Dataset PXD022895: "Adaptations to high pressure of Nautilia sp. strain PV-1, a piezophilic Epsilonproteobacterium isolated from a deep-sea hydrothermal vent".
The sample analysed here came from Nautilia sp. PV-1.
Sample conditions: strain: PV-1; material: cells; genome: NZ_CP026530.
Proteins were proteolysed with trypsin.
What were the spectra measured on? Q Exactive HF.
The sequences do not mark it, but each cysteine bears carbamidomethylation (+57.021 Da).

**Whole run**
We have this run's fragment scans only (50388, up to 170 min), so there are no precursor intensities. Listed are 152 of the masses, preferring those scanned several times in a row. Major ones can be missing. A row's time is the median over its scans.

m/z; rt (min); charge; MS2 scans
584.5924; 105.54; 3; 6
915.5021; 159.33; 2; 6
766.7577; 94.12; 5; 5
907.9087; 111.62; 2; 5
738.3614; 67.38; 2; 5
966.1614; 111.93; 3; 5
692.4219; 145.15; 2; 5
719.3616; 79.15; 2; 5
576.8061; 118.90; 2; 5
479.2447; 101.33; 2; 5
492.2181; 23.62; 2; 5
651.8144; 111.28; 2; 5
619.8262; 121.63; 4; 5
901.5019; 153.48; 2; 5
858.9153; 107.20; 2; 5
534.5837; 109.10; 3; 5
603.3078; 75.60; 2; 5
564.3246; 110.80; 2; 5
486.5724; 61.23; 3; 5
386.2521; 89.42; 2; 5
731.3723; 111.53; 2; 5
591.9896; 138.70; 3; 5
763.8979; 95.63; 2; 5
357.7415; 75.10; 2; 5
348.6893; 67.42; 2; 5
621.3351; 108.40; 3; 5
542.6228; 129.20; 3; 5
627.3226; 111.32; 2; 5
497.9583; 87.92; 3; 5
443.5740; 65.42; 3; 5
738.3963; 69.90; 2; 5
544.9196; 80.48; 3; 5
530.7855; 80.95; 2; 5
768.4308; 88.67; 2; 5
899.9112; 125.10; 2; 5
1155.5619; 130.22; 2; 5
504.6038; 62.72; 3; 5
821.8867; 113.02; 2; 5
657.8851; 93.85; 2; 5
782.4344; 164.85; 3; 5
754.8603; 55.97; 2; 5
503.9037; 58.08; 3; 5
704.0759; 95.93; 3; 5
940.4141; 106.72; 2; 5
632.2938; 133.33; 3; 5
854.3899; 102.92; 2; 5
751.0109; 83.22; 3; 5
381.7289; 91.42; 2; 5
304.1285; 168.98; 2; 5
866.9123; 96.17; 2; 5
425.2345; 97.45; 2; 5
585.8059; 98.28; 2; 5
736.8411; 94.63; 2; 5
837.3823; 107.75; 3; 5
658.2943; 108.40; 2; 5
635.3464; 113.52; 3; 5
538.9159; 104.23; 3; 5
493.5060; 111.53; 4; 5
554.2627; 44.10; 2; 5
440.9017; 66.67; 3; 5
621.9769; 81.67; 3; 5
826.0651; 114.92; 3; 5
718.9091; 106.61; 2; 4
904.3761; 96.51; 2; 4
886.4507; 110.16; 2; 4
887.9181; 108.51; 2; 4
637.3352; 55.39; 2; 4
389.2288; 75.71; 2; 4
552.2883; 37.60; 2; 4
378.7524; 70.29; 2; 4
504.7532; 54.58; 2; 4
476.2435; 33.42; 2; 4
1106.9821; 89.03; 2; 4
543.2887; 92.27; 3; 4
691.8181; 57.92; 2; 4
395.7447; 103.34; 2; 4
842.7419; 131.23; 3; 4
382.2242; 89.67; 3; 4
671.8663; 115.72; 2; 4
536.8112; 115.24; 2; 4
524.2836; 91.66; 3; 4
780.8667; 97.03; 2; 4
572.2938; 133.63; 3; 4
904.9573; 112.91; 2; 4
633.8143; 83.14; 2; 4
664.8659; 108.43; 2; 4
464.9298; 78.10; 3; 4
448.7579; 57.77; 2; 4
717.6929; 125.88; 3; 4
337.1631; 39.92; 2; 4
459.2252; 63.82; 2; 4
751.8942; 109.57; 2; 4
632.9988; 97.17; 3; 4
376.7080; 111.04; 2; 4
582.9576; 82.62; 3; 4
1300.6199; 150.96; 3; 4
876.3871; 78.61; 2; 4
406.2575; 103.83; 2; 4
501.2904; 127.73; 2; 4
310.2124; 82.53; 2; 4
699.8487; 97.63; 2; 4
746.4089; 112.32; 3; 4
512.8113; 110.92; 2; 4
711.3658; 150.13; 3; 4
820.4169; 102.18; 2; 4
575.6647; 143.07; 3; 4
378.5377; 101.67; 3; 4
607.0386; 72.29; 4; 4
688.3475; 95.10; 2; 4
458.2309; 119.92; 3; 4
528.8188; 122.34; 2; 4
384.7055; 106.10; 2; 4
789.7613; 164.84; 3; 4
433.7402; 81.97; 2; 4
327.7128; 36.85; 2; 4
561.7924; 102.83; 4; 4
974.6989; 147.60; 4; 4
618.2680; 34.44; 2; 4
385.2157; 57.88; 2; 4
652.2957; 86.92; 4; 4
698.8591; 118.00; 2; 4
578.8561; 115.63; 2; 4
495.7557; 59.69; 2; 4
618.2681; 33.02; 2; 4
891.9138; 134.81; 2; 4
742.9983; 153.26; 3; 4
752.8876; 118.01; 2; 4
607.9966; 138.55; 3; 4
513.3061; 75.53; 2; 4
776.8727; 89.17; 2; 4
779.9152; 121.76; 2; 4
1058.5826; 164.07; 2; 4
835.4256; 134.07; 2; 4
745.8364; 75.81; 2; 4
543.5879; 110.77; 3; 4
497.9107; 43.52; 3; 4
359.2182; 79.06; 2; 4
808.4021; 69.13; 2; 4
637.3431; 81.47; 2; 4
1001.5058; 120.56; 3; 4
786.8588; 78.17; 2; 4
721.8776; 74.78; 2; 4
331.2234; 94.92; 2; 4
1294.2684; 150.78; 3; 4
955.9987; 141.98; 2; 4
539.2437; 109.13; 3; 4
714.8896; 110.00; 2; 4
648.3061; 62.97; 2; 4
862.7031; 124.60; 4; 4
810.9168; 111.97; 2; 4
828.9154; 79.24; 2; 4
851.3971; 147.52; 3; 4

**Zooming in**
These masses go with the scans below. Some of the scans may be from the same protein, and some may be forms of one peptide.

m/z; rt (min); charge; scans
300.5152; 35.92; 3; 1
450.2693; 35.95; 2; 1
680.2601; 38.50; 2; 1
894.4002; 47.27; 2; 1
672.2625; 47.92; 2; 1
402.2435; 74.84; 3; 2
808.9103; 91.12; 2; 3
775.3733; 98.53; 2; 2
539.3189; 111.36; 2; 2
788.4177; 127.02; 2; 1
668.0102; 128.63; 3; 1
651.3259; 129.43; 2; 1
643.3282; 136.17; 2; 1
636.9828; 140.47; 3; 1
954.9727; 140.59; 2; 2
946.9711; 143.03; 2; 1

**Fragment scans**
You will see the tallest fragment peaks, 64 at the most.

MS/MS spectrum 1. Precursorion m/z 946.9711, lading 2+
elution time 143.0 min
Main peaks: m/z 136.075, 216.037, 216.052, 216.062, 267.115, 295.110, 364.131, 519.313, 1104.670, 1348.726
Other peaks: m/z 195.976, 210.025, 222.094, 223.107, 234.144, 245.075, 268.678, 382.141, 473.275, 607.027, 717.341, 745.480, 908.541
Best candidate: MYSYDEPVYLISVVSK 99%
Protein: Transcriptional regulator, MerR family (NAMH_1237, B9L5J3, Nautilia profundicola)
Interpreted peaks: imm(Y) at 136.075, y2 at 234.144, int. DE at 245.075, a2 at 267.115, b2 at 295.110, b3-18 at 364.131, b3 at 382.141, int. PVYL at 473.275, y5 at 519.313, y7 at 745.480, y8 at 908.541, y10 at 1104.670, y12 at 1348.726

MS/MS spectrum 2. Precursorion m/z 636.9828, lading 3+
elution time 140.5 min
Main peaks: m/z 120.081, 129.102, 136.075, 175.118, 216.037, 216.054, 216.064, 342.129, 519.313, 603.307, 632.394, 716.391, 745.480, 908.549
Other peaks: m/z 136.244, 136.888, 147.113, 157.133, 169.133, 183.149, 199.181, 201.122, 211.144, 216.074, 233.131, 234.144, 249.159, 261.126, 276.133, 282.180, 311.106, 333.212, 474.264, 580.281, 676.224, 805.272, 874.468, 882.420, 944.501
Compared with scan 1, this peptide measures about 16.00 Da heavier. Shared peaks include that scan's y2, y5, y7 and y8. Moved by the same mass: scan 1's b2 to 311.106.
Best candidate: M[Oxidation]YSYDEPVYLISVVSK 99%
Protein: Transcriptional regulator, MerR family (NAMH_1237, B9L5J3, Nautilia profundicola)
Interpreted peaks: y1-18 at 129.102, imm(Y) at 136.075, y1 at 147.113, y2 at 234.144, b2 at 311.106, y3 at 333.212, int. DEP at 342.129, y5 at 519.313, y6 at 632.394, b5 at 676.224, y7 at 745.480, b6 at 805.272, y8 at 908.549

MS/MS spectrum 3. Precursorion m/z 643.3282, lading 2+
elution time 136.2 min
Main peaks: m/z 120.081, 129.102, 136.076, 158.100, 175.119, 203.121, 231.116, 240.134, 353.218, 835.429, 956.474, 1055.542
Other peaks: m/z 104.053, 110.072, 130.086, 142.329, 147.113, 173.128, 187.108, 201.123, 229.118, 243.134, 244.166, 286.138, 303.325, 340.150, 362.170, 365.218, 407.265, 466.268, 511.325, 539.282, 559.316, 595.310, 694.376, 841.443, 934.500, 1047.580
Best candidate: MVVDFVTEFAK 99%
Protein: KH domain RNA binding protein YlqC (NAMH_1512, B9L6B4, Nautilia profundicola)
Interpreted peaks: imm(M) at 104.053, imm(F) at 120.081, y1-18 at 129.102, y1-17 at 130.086, y1 at 147.113, y2-17 at 201.123, a2 at 203.121, b2 at 231.116, int. VDF at 362.170, y3 at 365.218, y5 at 595.310, y6 at 694.376, y7 at 841.443, y8 at 956.474, y9 at 1055.542

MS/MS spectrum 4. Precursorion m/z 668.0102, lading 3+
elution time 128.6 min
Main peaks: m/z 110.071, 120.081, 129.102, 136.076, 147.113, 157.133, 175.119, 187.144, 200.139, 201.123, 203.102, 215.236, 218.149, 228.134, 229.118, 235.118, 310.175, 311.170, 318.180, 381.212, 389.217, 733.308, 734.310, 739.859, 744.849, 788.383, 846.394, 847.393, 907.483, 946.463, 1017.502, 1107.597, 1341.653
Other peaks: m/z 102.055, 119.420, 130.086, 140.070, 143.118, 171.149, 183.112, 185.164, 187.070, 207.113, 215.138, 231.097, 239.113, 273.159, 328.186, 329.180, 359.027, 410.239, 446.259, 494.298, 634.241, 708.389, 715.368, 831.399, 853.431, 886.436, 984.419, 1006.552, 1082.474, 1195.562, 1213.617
Best candidate: VEVVPHEDFDEIVIYAK 99%
Protein: KH domain RNA binding protein YlqC (NAMH_1512, B9L6B4, Nautilia profundicola)
Interpreted peaks: imm(E) at 102.055, imm(H) at 110.071, imm(F) at 120.081, y1-18 at 129.102, y1-17 at 130.086, imm(Y) at 136.076, y1 at 147.113, y2-18 at 200.139, a2 at 201.123, y2 at 218.149, b2 at 229.118, b3-18 at 310.175, b3 at 328.186, y3 at 381.212, y4 at 494.298, y12^2 at 739.859, y13^2 at 788.383, y11 at 1341.653

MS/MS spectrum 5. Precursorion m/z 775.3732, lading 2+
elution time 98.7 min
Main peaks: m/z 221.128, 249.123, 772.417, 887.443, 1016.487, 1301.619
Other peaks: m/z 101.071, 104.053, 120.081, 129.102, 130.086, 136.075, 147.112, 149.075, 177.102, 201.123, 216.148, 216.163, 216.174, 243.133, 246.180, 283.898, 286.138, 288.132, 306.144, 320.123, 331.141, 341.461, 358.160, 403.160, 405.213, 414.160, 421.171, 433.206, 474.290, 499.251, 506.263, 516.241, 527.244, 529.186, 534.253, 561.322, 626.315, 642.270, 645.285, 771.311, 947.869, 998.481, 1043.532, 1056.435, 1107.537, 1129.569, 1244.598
Best candidate: TFGDLEDPNSDIVK 99%
Protein: Molybdopterin oxidoreductase, iron-sulfur binding subunit (NAMH_1519, B9L6C1, Nautilia profundicola)
Interpreted peaks: imm(F) at 120.081, y1-18 at 129.102, y1-17 at 130.086, y1 at 147.112, a2 at 221.128, int. LE at 243.133, y2 at 246.180, b2 at 249.123, int. GDL at 286.138, b3-18 at 288.132, b3 at 306.144, int. FGD at 320.123, int. DLE at 358.160, b4-18 at 403.160, int. DPNS at 414.160, b4 at 421.171, int. FGDL at 433.206, y4 at 474.290, b5-18 at 516.241, int. PNSDI at 527.244, b5 at 534.253, y5 at 561.322, int. PNSDIV at 626.315, b6-18 at 645.285, y7 at 772.417, y8 at 887.443, y9-18 at 998.481, y9 at 1016.487, y10 at 1129.569, y11 at 1244.598, y12 at 1301.619

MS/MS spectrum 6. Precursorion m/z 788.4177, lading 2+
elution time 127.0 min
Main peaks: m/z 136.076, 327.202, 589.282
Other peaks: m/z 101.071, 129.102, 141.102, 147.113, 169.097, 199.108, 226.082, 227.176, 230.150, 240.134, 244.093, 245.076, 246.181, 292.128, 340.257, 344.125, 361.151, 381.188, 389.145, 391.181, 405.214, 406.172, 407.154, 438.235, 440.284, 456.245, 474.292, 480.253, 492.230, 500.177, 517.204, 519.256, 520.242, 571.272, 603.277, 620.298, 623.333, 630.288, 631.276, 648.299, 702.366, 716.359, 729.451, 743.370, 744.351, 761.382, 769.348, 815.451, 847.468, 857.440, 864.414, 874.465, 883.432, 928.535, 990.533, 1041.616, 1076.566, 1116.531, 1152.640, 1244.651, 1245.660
Best candidate: no peptide assigned

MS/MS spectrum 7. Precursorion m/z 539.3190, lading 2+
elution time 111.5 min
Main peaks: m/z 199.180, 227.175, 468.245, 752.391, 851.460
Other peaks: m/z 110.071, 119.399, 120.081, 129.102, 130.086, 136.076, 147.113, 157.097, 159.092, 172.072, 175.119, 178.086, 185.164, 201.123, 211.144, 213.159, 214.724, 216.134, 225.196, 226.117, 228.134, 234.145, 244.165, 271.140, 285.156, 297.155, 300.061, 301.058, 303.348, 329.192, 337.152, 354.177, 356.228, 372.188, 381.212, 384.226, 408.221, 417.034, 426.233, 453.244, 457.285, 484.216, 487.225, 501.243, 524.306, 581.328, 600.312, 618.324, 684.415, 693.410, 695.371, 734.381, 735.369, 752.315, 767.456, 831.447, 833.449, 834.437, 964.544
Best candidate: ILVGNLSFSK 99%
Protein: Periplasmic nitrate reductase, NapH subunit (NAMH_0554, B9L8L2, Nautilia profundicola)
Interpreted peaks: imm(F) at 120.081, y1-18 at 129.102, y1-17 at 130.086, y1 at 147.113, int. VG at 157.097, int. GN at 172.072, int. LV-28 at 185.164, a2 at 199.180, int. LS at 201.123, int. LV at 213.159, y2-18 at 216.134, b2 at 227.175, int. NL at 228.134, y2 at 234.145, int. VGN at 271.140, int. GNL at 285.156, int. GNLS at 372.188, y3 at 381.212, int. LVGN at 384.226, y8^2 at 426.233, y4 at 468.245, y5 at 581.328, y6 at 695.371, y7-18 at 734.381, y7-17 at 735.369, y7 at 752.391, y8-18 at 833.449, y8-17 at 834.437, y8 at 851.460, y9 at 964.544

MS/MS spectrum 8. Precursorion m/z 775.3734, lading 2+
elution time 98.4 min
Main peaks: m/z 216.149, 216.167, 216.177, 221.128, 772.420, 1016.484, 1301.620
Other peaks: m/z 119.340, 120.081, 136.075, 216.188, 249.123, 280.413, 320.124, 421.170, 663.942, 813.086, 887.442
Same precursor as scan 5 and at about the same time. Recurring here: scan 5's b2, b4, y7, y8, y9 and y12.
Best candidate: TFGDLEDPNSDIVK 90%
Protein: Molybdopterin oxidoreductase, iron-sulfur binding subunit (NAMH_1519, B9L6C1, Nautilia profundicola)
Interpreted peaks: imm(F) at 120.081, a2 at 221.128, b2 at 249.123, int. FGD at 320.124, b4 at 421.170, y7 at 772.420, y8 at 887.442, y9 at 1016.484, y12 at 1301.620

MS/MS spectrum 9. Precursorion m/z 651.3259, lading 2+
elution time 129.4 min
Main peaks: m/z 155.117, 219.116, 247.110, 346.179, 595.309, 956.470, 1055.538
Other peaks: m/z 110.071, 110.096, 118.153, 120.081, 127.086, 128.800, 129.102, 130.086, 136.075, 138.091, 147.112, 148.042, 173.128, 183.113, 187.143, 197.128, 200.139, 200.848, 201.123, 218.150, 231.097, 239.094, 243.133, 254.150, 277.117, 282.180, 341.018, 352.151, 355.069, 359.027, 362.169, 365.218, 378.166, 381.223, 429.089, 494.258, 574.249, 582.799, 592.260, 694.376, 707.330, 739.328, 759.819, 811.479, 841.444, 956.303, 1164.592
Relative to scan 3, the neutral mass is about 16.00 Da heavier. Shared peaks include scan 3's y1, y3, y5, y6, y7, y8 and y9. Shifted by that mass: that scan's b2 to 247.110.
Best candidate: M[Oxidation]VVDFVTEFAK 99%
Protein: KH domain RNA binding protein YlqC (NAMH_1512, B9L6B4, Nautilia profundicola)
Interpreted peaks: imm(F) at 120.081, y1-18 at 129.102, y1-17 at 130.086, y1 at 147.112, b2-64 at 183.113, y2-18 at 200.139, y2-17 at 201.123, y2 at 218.150, a2 at 219.116, int. TE at 231.097, b2 at 247.110, int. EF at 277.117, b3-64 at 282.180, b3 at 346.179, int. VDF at 362.169, y3 at 365.218, int. TEF at 378.166, y4 at 494.258, y5 at 595.309, y6 at 694.376, y7 at 841.444, y8 at 956.470, y9 at 1055.538

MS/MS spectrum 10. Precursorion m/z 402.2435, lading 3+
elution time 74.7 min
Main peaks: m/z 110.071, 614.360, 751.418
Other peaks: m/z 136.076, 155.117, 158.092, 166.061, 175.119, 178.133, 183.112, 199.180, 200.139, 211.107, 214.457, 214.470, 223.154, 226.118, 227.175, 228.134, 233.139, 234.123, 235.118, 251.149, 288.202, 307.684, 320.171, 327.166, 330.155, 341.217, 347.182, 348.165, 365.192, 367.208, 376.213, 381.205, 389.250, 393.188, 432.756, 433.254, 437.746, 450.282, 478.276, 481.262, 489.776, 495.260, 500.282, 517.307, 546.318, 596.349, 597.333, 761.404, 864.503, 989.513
Best candidate: ILNIHPQTLR 99%
Protein: Transcriptional regulator, MerR family (NAMH_1237, B9L5J3, Nautilia profundicola)
Interpreted peaks: imm(H) at 110.071, y1-17 at 158.092, y1 at 175.119, a2 at 199.180, int. LN-28 at 200.139, int. IH-28 at 223.154, int. PQ at 226.118, b2 at 227.175, int. LN at 228.134, int. HP at 235.118, int. IH at 251.149, y2 at 288.202, y5^2 at 307.684, int. PQT at 327.166, b3 at 341.217, int. NIH at 365.192, y6-18^2 at 367.208, y6^2 at 376.213, y3 at 389.250, y7^2 at 432.756, int. LNIH at 478.276, y8-17^2 at 481.262, y8^2 at 489.776, y4-17 at 500.282, y4 at 517.307, y9^2 at 546.318, y5-18 at 596.349, y5-17 at 597.333, y5 at 614.360, y6 at 751.418, y7 at 864.503

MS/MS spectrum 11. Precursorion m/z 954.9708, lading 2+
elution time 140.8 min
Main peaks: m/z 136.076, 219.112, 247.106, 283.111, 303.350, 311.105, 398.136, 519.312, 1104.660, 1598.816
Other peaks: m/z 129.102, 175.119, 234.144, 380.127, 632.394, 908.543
The same neutral mass as scan 2, at another charge and at about the same time. The peaks in common include that scan's b2, y2, y5, y6 and y8.
Best candidate: M[Oxidation]YSYDEPVYLISVVSK 90%
Protein: Transcriptional regulator, MerR family (NAMH_1237, B9L5J3, Nautilia profundicola)
Interpreted peaks: y1-18 at 129.102, imm(Y) at 136.076, y2 at 234.144, b2-64 at 247.106, a2 at 283.111, b2 at 311.105, b3-18 at 380.127, b3 at 398.136, y5 at 519.312, y6 at 632.394, y8 at 908.543, y10 at 1104.660, y14 at 1598.816

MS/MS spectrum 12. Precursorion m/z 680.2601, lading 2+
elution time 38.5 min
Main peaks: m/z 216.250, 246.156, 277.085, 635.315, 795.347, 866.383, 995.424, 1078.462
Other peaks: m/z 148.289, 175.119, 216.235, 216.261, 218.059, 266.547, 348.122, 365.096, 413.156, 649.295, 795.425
Best candidate: GCM[Oxidation]EACPYEAR 99%
Protein: Molybdopterin oxidoreductase, iron-sulfur binding subunit (NAMH_1519, B9L6C1, Nautilia profundicola)
Interpreted peaks: y1 at 175.119, b2 at 218.059, y2 at 246.156, int. M[Oxidation]E at 277.085, int. M[Oxidation]EA at 348.122, b3 at 365.096, y5 at 635.315, y6 at 795.347, y7 at 866.383, y8 at 995.424, y9-64 at 1078.462

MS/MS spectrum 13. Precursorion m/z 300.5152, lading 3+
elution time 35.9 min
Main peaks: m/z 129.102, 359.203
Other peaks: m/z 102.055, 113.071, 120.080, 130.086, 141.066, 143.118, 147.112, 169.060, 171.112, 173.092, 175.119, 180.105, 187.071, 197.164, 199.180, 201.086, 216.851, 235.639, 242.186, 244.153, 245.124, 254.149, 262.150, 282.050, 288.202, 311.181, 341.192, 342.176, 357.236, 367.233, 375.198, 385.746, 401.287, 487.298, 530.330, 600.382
Best candidate: EGLIKPSR 99%
Protein: Transcriptional regulator, MerR family (NAMH_1237, B9L5J3, Nautilia profundicola)
Interpreted peaks: a1 at 102.055, int. GL-28 at 143.118, b2-18 at 169.060, int. GL at 171.112, y1 at 175.119, y3^2 at 180.105, b2 at 187.071, y4-17^2 at 235.639, int. IK at 242.186, y4^2 at 244.153, y2-17 at 245.124, y2 at 262.150, b6-17^2 at 311.181, y3-18 at 341.192, y3-17 at 342.176, y6^2 at 357.236, y3 at 359.203, y7^2 at 385.746, y4 at 487.298, y5 at 600.382

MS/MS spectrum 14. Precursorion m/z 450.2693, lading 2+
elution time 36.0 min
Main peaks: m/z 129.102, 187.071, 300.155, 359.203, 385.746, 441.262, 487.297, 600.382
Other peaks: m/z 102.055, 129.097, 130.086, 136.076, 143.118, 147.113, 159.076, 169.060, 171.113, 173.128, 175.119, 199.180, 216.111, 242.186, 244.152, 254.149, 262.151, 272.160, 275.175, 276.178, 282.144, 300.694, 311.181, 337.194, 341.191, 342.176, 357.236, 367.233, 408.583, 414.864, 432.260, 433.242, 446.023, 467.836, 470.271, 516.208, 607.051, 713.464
Same neutral mass as scan 13, at another charge and at about the same time. Recurring here: scan 13's y1, y2, y3, y4, y4^2, y5, y6^2 and y7^2.
Best candidate: EGLIKPSR 99%
Protein: Transcriptional regulator, MerR family (NAMH_1237, B9L5J3, Nautilia profundicola)
Interpreted peaks: a1 at 102.055, int. GL-28 at 143.118, a2 at 159.076, b2-18 at 169.060, int. GL at 171.113, y1 at 175.119, b2 at 187.071, int. IK at 242.186, y4^2 at 244.152, y2 at 262.151, a3 at 272.160, b3-18 at 282.144, b3 at 300.155, y5^2 at 300.694, b6-17^2 at 311.181, y3-18 at 341.191, y3-17 at 342.176, y6^2 at 357.236, y3 at 359.203, y7^2 at 385.746, parent-18^2 at 441.262, y4-17 at 470.271, y4 at 487.297, y5 at 600.382, y6 at 713.464

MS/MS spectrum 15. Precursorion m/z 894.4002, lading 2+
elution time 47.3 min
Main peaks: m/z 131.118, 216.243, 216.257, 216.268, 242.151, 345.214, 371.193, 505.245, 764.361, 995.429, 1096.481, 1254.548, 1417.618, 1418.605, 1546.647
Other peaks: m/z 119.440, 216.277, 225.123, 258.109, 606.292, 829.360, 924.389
Best candidate: IQEYGTTACSATCPTK 99%
Protein: Molybdopterin oxidoreductase, iron-sulfur binding subunit (NAMH_1519, B9L6C1, Nautilia profundicola)
Interpreted peaks: b2-17 at 225.123, b2 at 242.151, int. QE at 258.109, y3 at 345.214, b3 at 371.193, y4 at 505.245, y5 at 606.292, y7 at 764.361, y8 at 924.389, y9 at 995.429, y10 at 1096.481, y12 at 1254.548, y13 at 1417.618, y14 at 1546.647

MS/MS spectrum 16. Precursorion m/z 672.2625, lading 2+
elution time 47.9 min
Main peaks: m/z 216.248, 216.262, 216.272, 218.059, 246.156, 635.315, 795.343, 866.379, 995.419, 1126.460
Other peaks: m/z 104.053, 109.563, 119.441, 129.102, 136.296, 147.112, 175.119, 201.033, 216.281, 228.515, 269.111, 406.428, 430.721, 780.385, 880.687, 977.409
Compared with scan 12, this peptide measures about 16.00 Da lighter. The peaks in common include that scan's b2, y1, y2, y5, y6, y7 and y8.
Best candidate: GCMEACPYEAR 99%
Protein: Molybdopterin oxidoreductase, iron-sulfur binding subunit (NAMH_1519, B9L6C1, Nautilia profundicola)
Interpreted peaks: imm(M) at 104.053, y1 at 175.119, b2 at 218.059, y2 at 246.156, y5 at 635.315, y6 at 795.343, y7 at 866.379, y8-18 at 977.409, y8 at 995.419, y9 at 1126.460

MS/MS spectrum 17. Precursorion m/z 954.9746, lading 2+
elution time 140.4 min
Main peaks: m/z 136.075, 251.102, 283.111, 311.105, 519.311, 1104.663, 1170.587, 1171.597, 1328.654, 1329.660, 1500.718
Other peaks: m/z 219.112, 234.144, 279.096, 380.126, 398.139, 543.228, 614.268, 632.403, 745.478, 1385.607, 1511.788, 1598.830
Same precursor as scan 11 and at about the same time. The peaks in common include that scan's b2, b3, y2, y5, y6, y10 and y14.
Best candidate: M[Oxidation]YSYDEPVYLISVVSK 90%
Protein: Transcriptional regulator, MerR family (NAMH_1237, B9L5J3, Nautilia profundicola)
Interpreted peaks: imm(Y) at 136.075, y2 at 234.144, int. YS at 251.102, int. YD at 279.096, a2 at 283.111, b2 at 311.105, b3-18 at 380.126, b3 at 398.139, y5 at 519.311, y6 at 632.403, y7 at 745.478, y10 at 1104.663, y13 at 1511.788, y14 at 1598.830

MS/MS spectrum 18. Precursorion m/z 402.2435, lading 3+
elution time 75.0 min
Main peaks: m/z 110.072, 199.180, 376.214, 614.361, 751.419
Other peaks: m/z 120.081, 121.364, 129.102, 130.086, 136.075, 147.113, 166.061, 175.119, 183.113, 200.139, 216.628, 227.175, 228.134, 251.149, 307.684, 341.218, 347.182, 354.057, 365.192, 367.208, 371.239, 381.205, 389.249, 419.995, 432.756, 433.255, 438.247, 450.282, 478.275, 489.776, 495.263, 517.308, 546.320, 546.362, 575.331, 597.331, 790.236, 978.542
Same precursor as scan 10 and at about the same time. Shared peaks include that scan's y4, y5, y5^2, y6, y6^2, y7^2, y8^2 and y9^2.
Best candidate: ILNIHPQTLR 99%
Protein: Transcriptional regulator, MerR family (NAMH_1237, B9L5J3, Nautilia profundicola)
Interpreted peaks: imm(H) at 110.072, y1 at 175.119, a2 at 199.180, int. LN-28 at 200.139, b2 at 227.175, int. LN at 228.134, int. IH at 251.149, y5^2 at 307.684, b3 at 341.218, int. NIH at 365.192, y6-18^2 at 367.208, y3-18 at 371.239, y6^2 at 376.214, y3 at 389.249, y7^2 at 432.756, int. LNIH at 478.275, y8^2 at 489.776, y4 at 517.308, y9^2 at 546.320, y5-17 at 597.331, y5 at 614.361, y6 at 751.419, y8 at 978.542

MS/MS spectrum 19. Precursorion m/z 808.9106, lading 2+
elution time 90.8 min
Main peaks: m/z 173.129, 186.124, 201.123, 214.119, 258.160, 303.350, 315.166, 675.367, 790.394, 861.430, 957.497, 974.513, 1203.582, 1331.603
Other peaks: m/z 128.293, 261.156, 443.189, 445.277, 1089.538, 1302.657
Best candidate: unknown

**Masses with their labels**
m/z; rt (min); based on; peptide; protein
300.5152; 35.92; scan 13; EGLIKPSR; Transcriptional regulator, MerR family (B9L5J3)
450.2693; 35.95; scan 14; EGLIKPSR; Transcriptional regulator, MerR family (B9L5J3)
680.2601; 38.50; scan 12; GCM[Oxidation]EACPYEAR; Molybdopterin oxidoreductase, iron-sulfur binding subunit (B9L6C1)
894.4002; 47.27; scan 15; IQEYGTTACSATCPTK; Molybdopterin oxidoreductase, iron-sulfur binding subunit (B9L6C1)
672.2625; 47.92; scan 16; GCMEACPYEAR; Molybdopterin oxidoreductase, iron-sulfur binding subunit (B9L6C1)
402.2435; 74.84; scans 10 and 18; ILNIHPQTLR; Transcriptional regulator, MerR family (B9L5J3)
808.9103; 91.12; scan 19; unlabelled; -
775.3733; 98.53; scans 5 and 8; TFGDLEDPNSDIVK; Molybdopterin oxidoreductase, iron-sulfur binding subunit (B9L6C1)
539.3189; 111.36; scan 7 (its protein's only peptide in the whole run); ILVGNLSFSK; Periplasmic nitrate reductase, NapH subunit (B9L8L2) (rests on one peptide)
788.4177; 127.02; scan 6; unlabelled; -
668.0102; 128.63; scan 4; VEVVPHEDFDEIVIYAK; KH domain RNA binding protein YlqC (B9L6B4)
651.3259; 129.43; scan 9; M[Oxidation]VVDFVTEFAK; KH domain RNA binding protein YlqC (B9L6B4)
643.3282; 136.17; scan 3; MVVDFVTEFAK; KH domain RNA binding protein YlqC (B9L6B4)
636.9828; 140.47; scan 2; M[Oxidation]YSYDEPVYLISVVSK; Transcriptional regulator, MerR family (B9L5J3)
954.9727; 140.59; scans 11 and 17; M[Oxidation]YSYDEPVYLISVVSK; Transcriptional regulator, MerR family (B9L5J3)
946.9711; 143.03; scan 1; MYSYDEPVYLISVVSK; Transcriptional regulator, MerR family (B9L5J3)

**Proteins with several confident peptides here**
- Scans 1, 2, 10, 11, 13, 14, 17 and 18: 3 peptides of Transcriptional regulator, MerR family (NAMH_1237, B9L5J3, Nautilia profundicola). These scans cover residues 1-26 and 31-38 of its 121 residues.
- Scans 3, 4 and 9: 2 peptides of KH domain RNA binding protein YlqC (NAMH_1512, B9L6B4, Nautilia profundicola). These scans cover residues 1-11 and 22-38 of its 80 residues.
- Scans 5, 8, 12, 15 and 16: 3 peptides of Molybdopterin oxidoreductase, iron-sulfur binding subunit (NAMH_1519, B9L6C1, Nautilia profundicola). These scans cover residues 98-108, 127-142 and 145-158 of its 222 residues.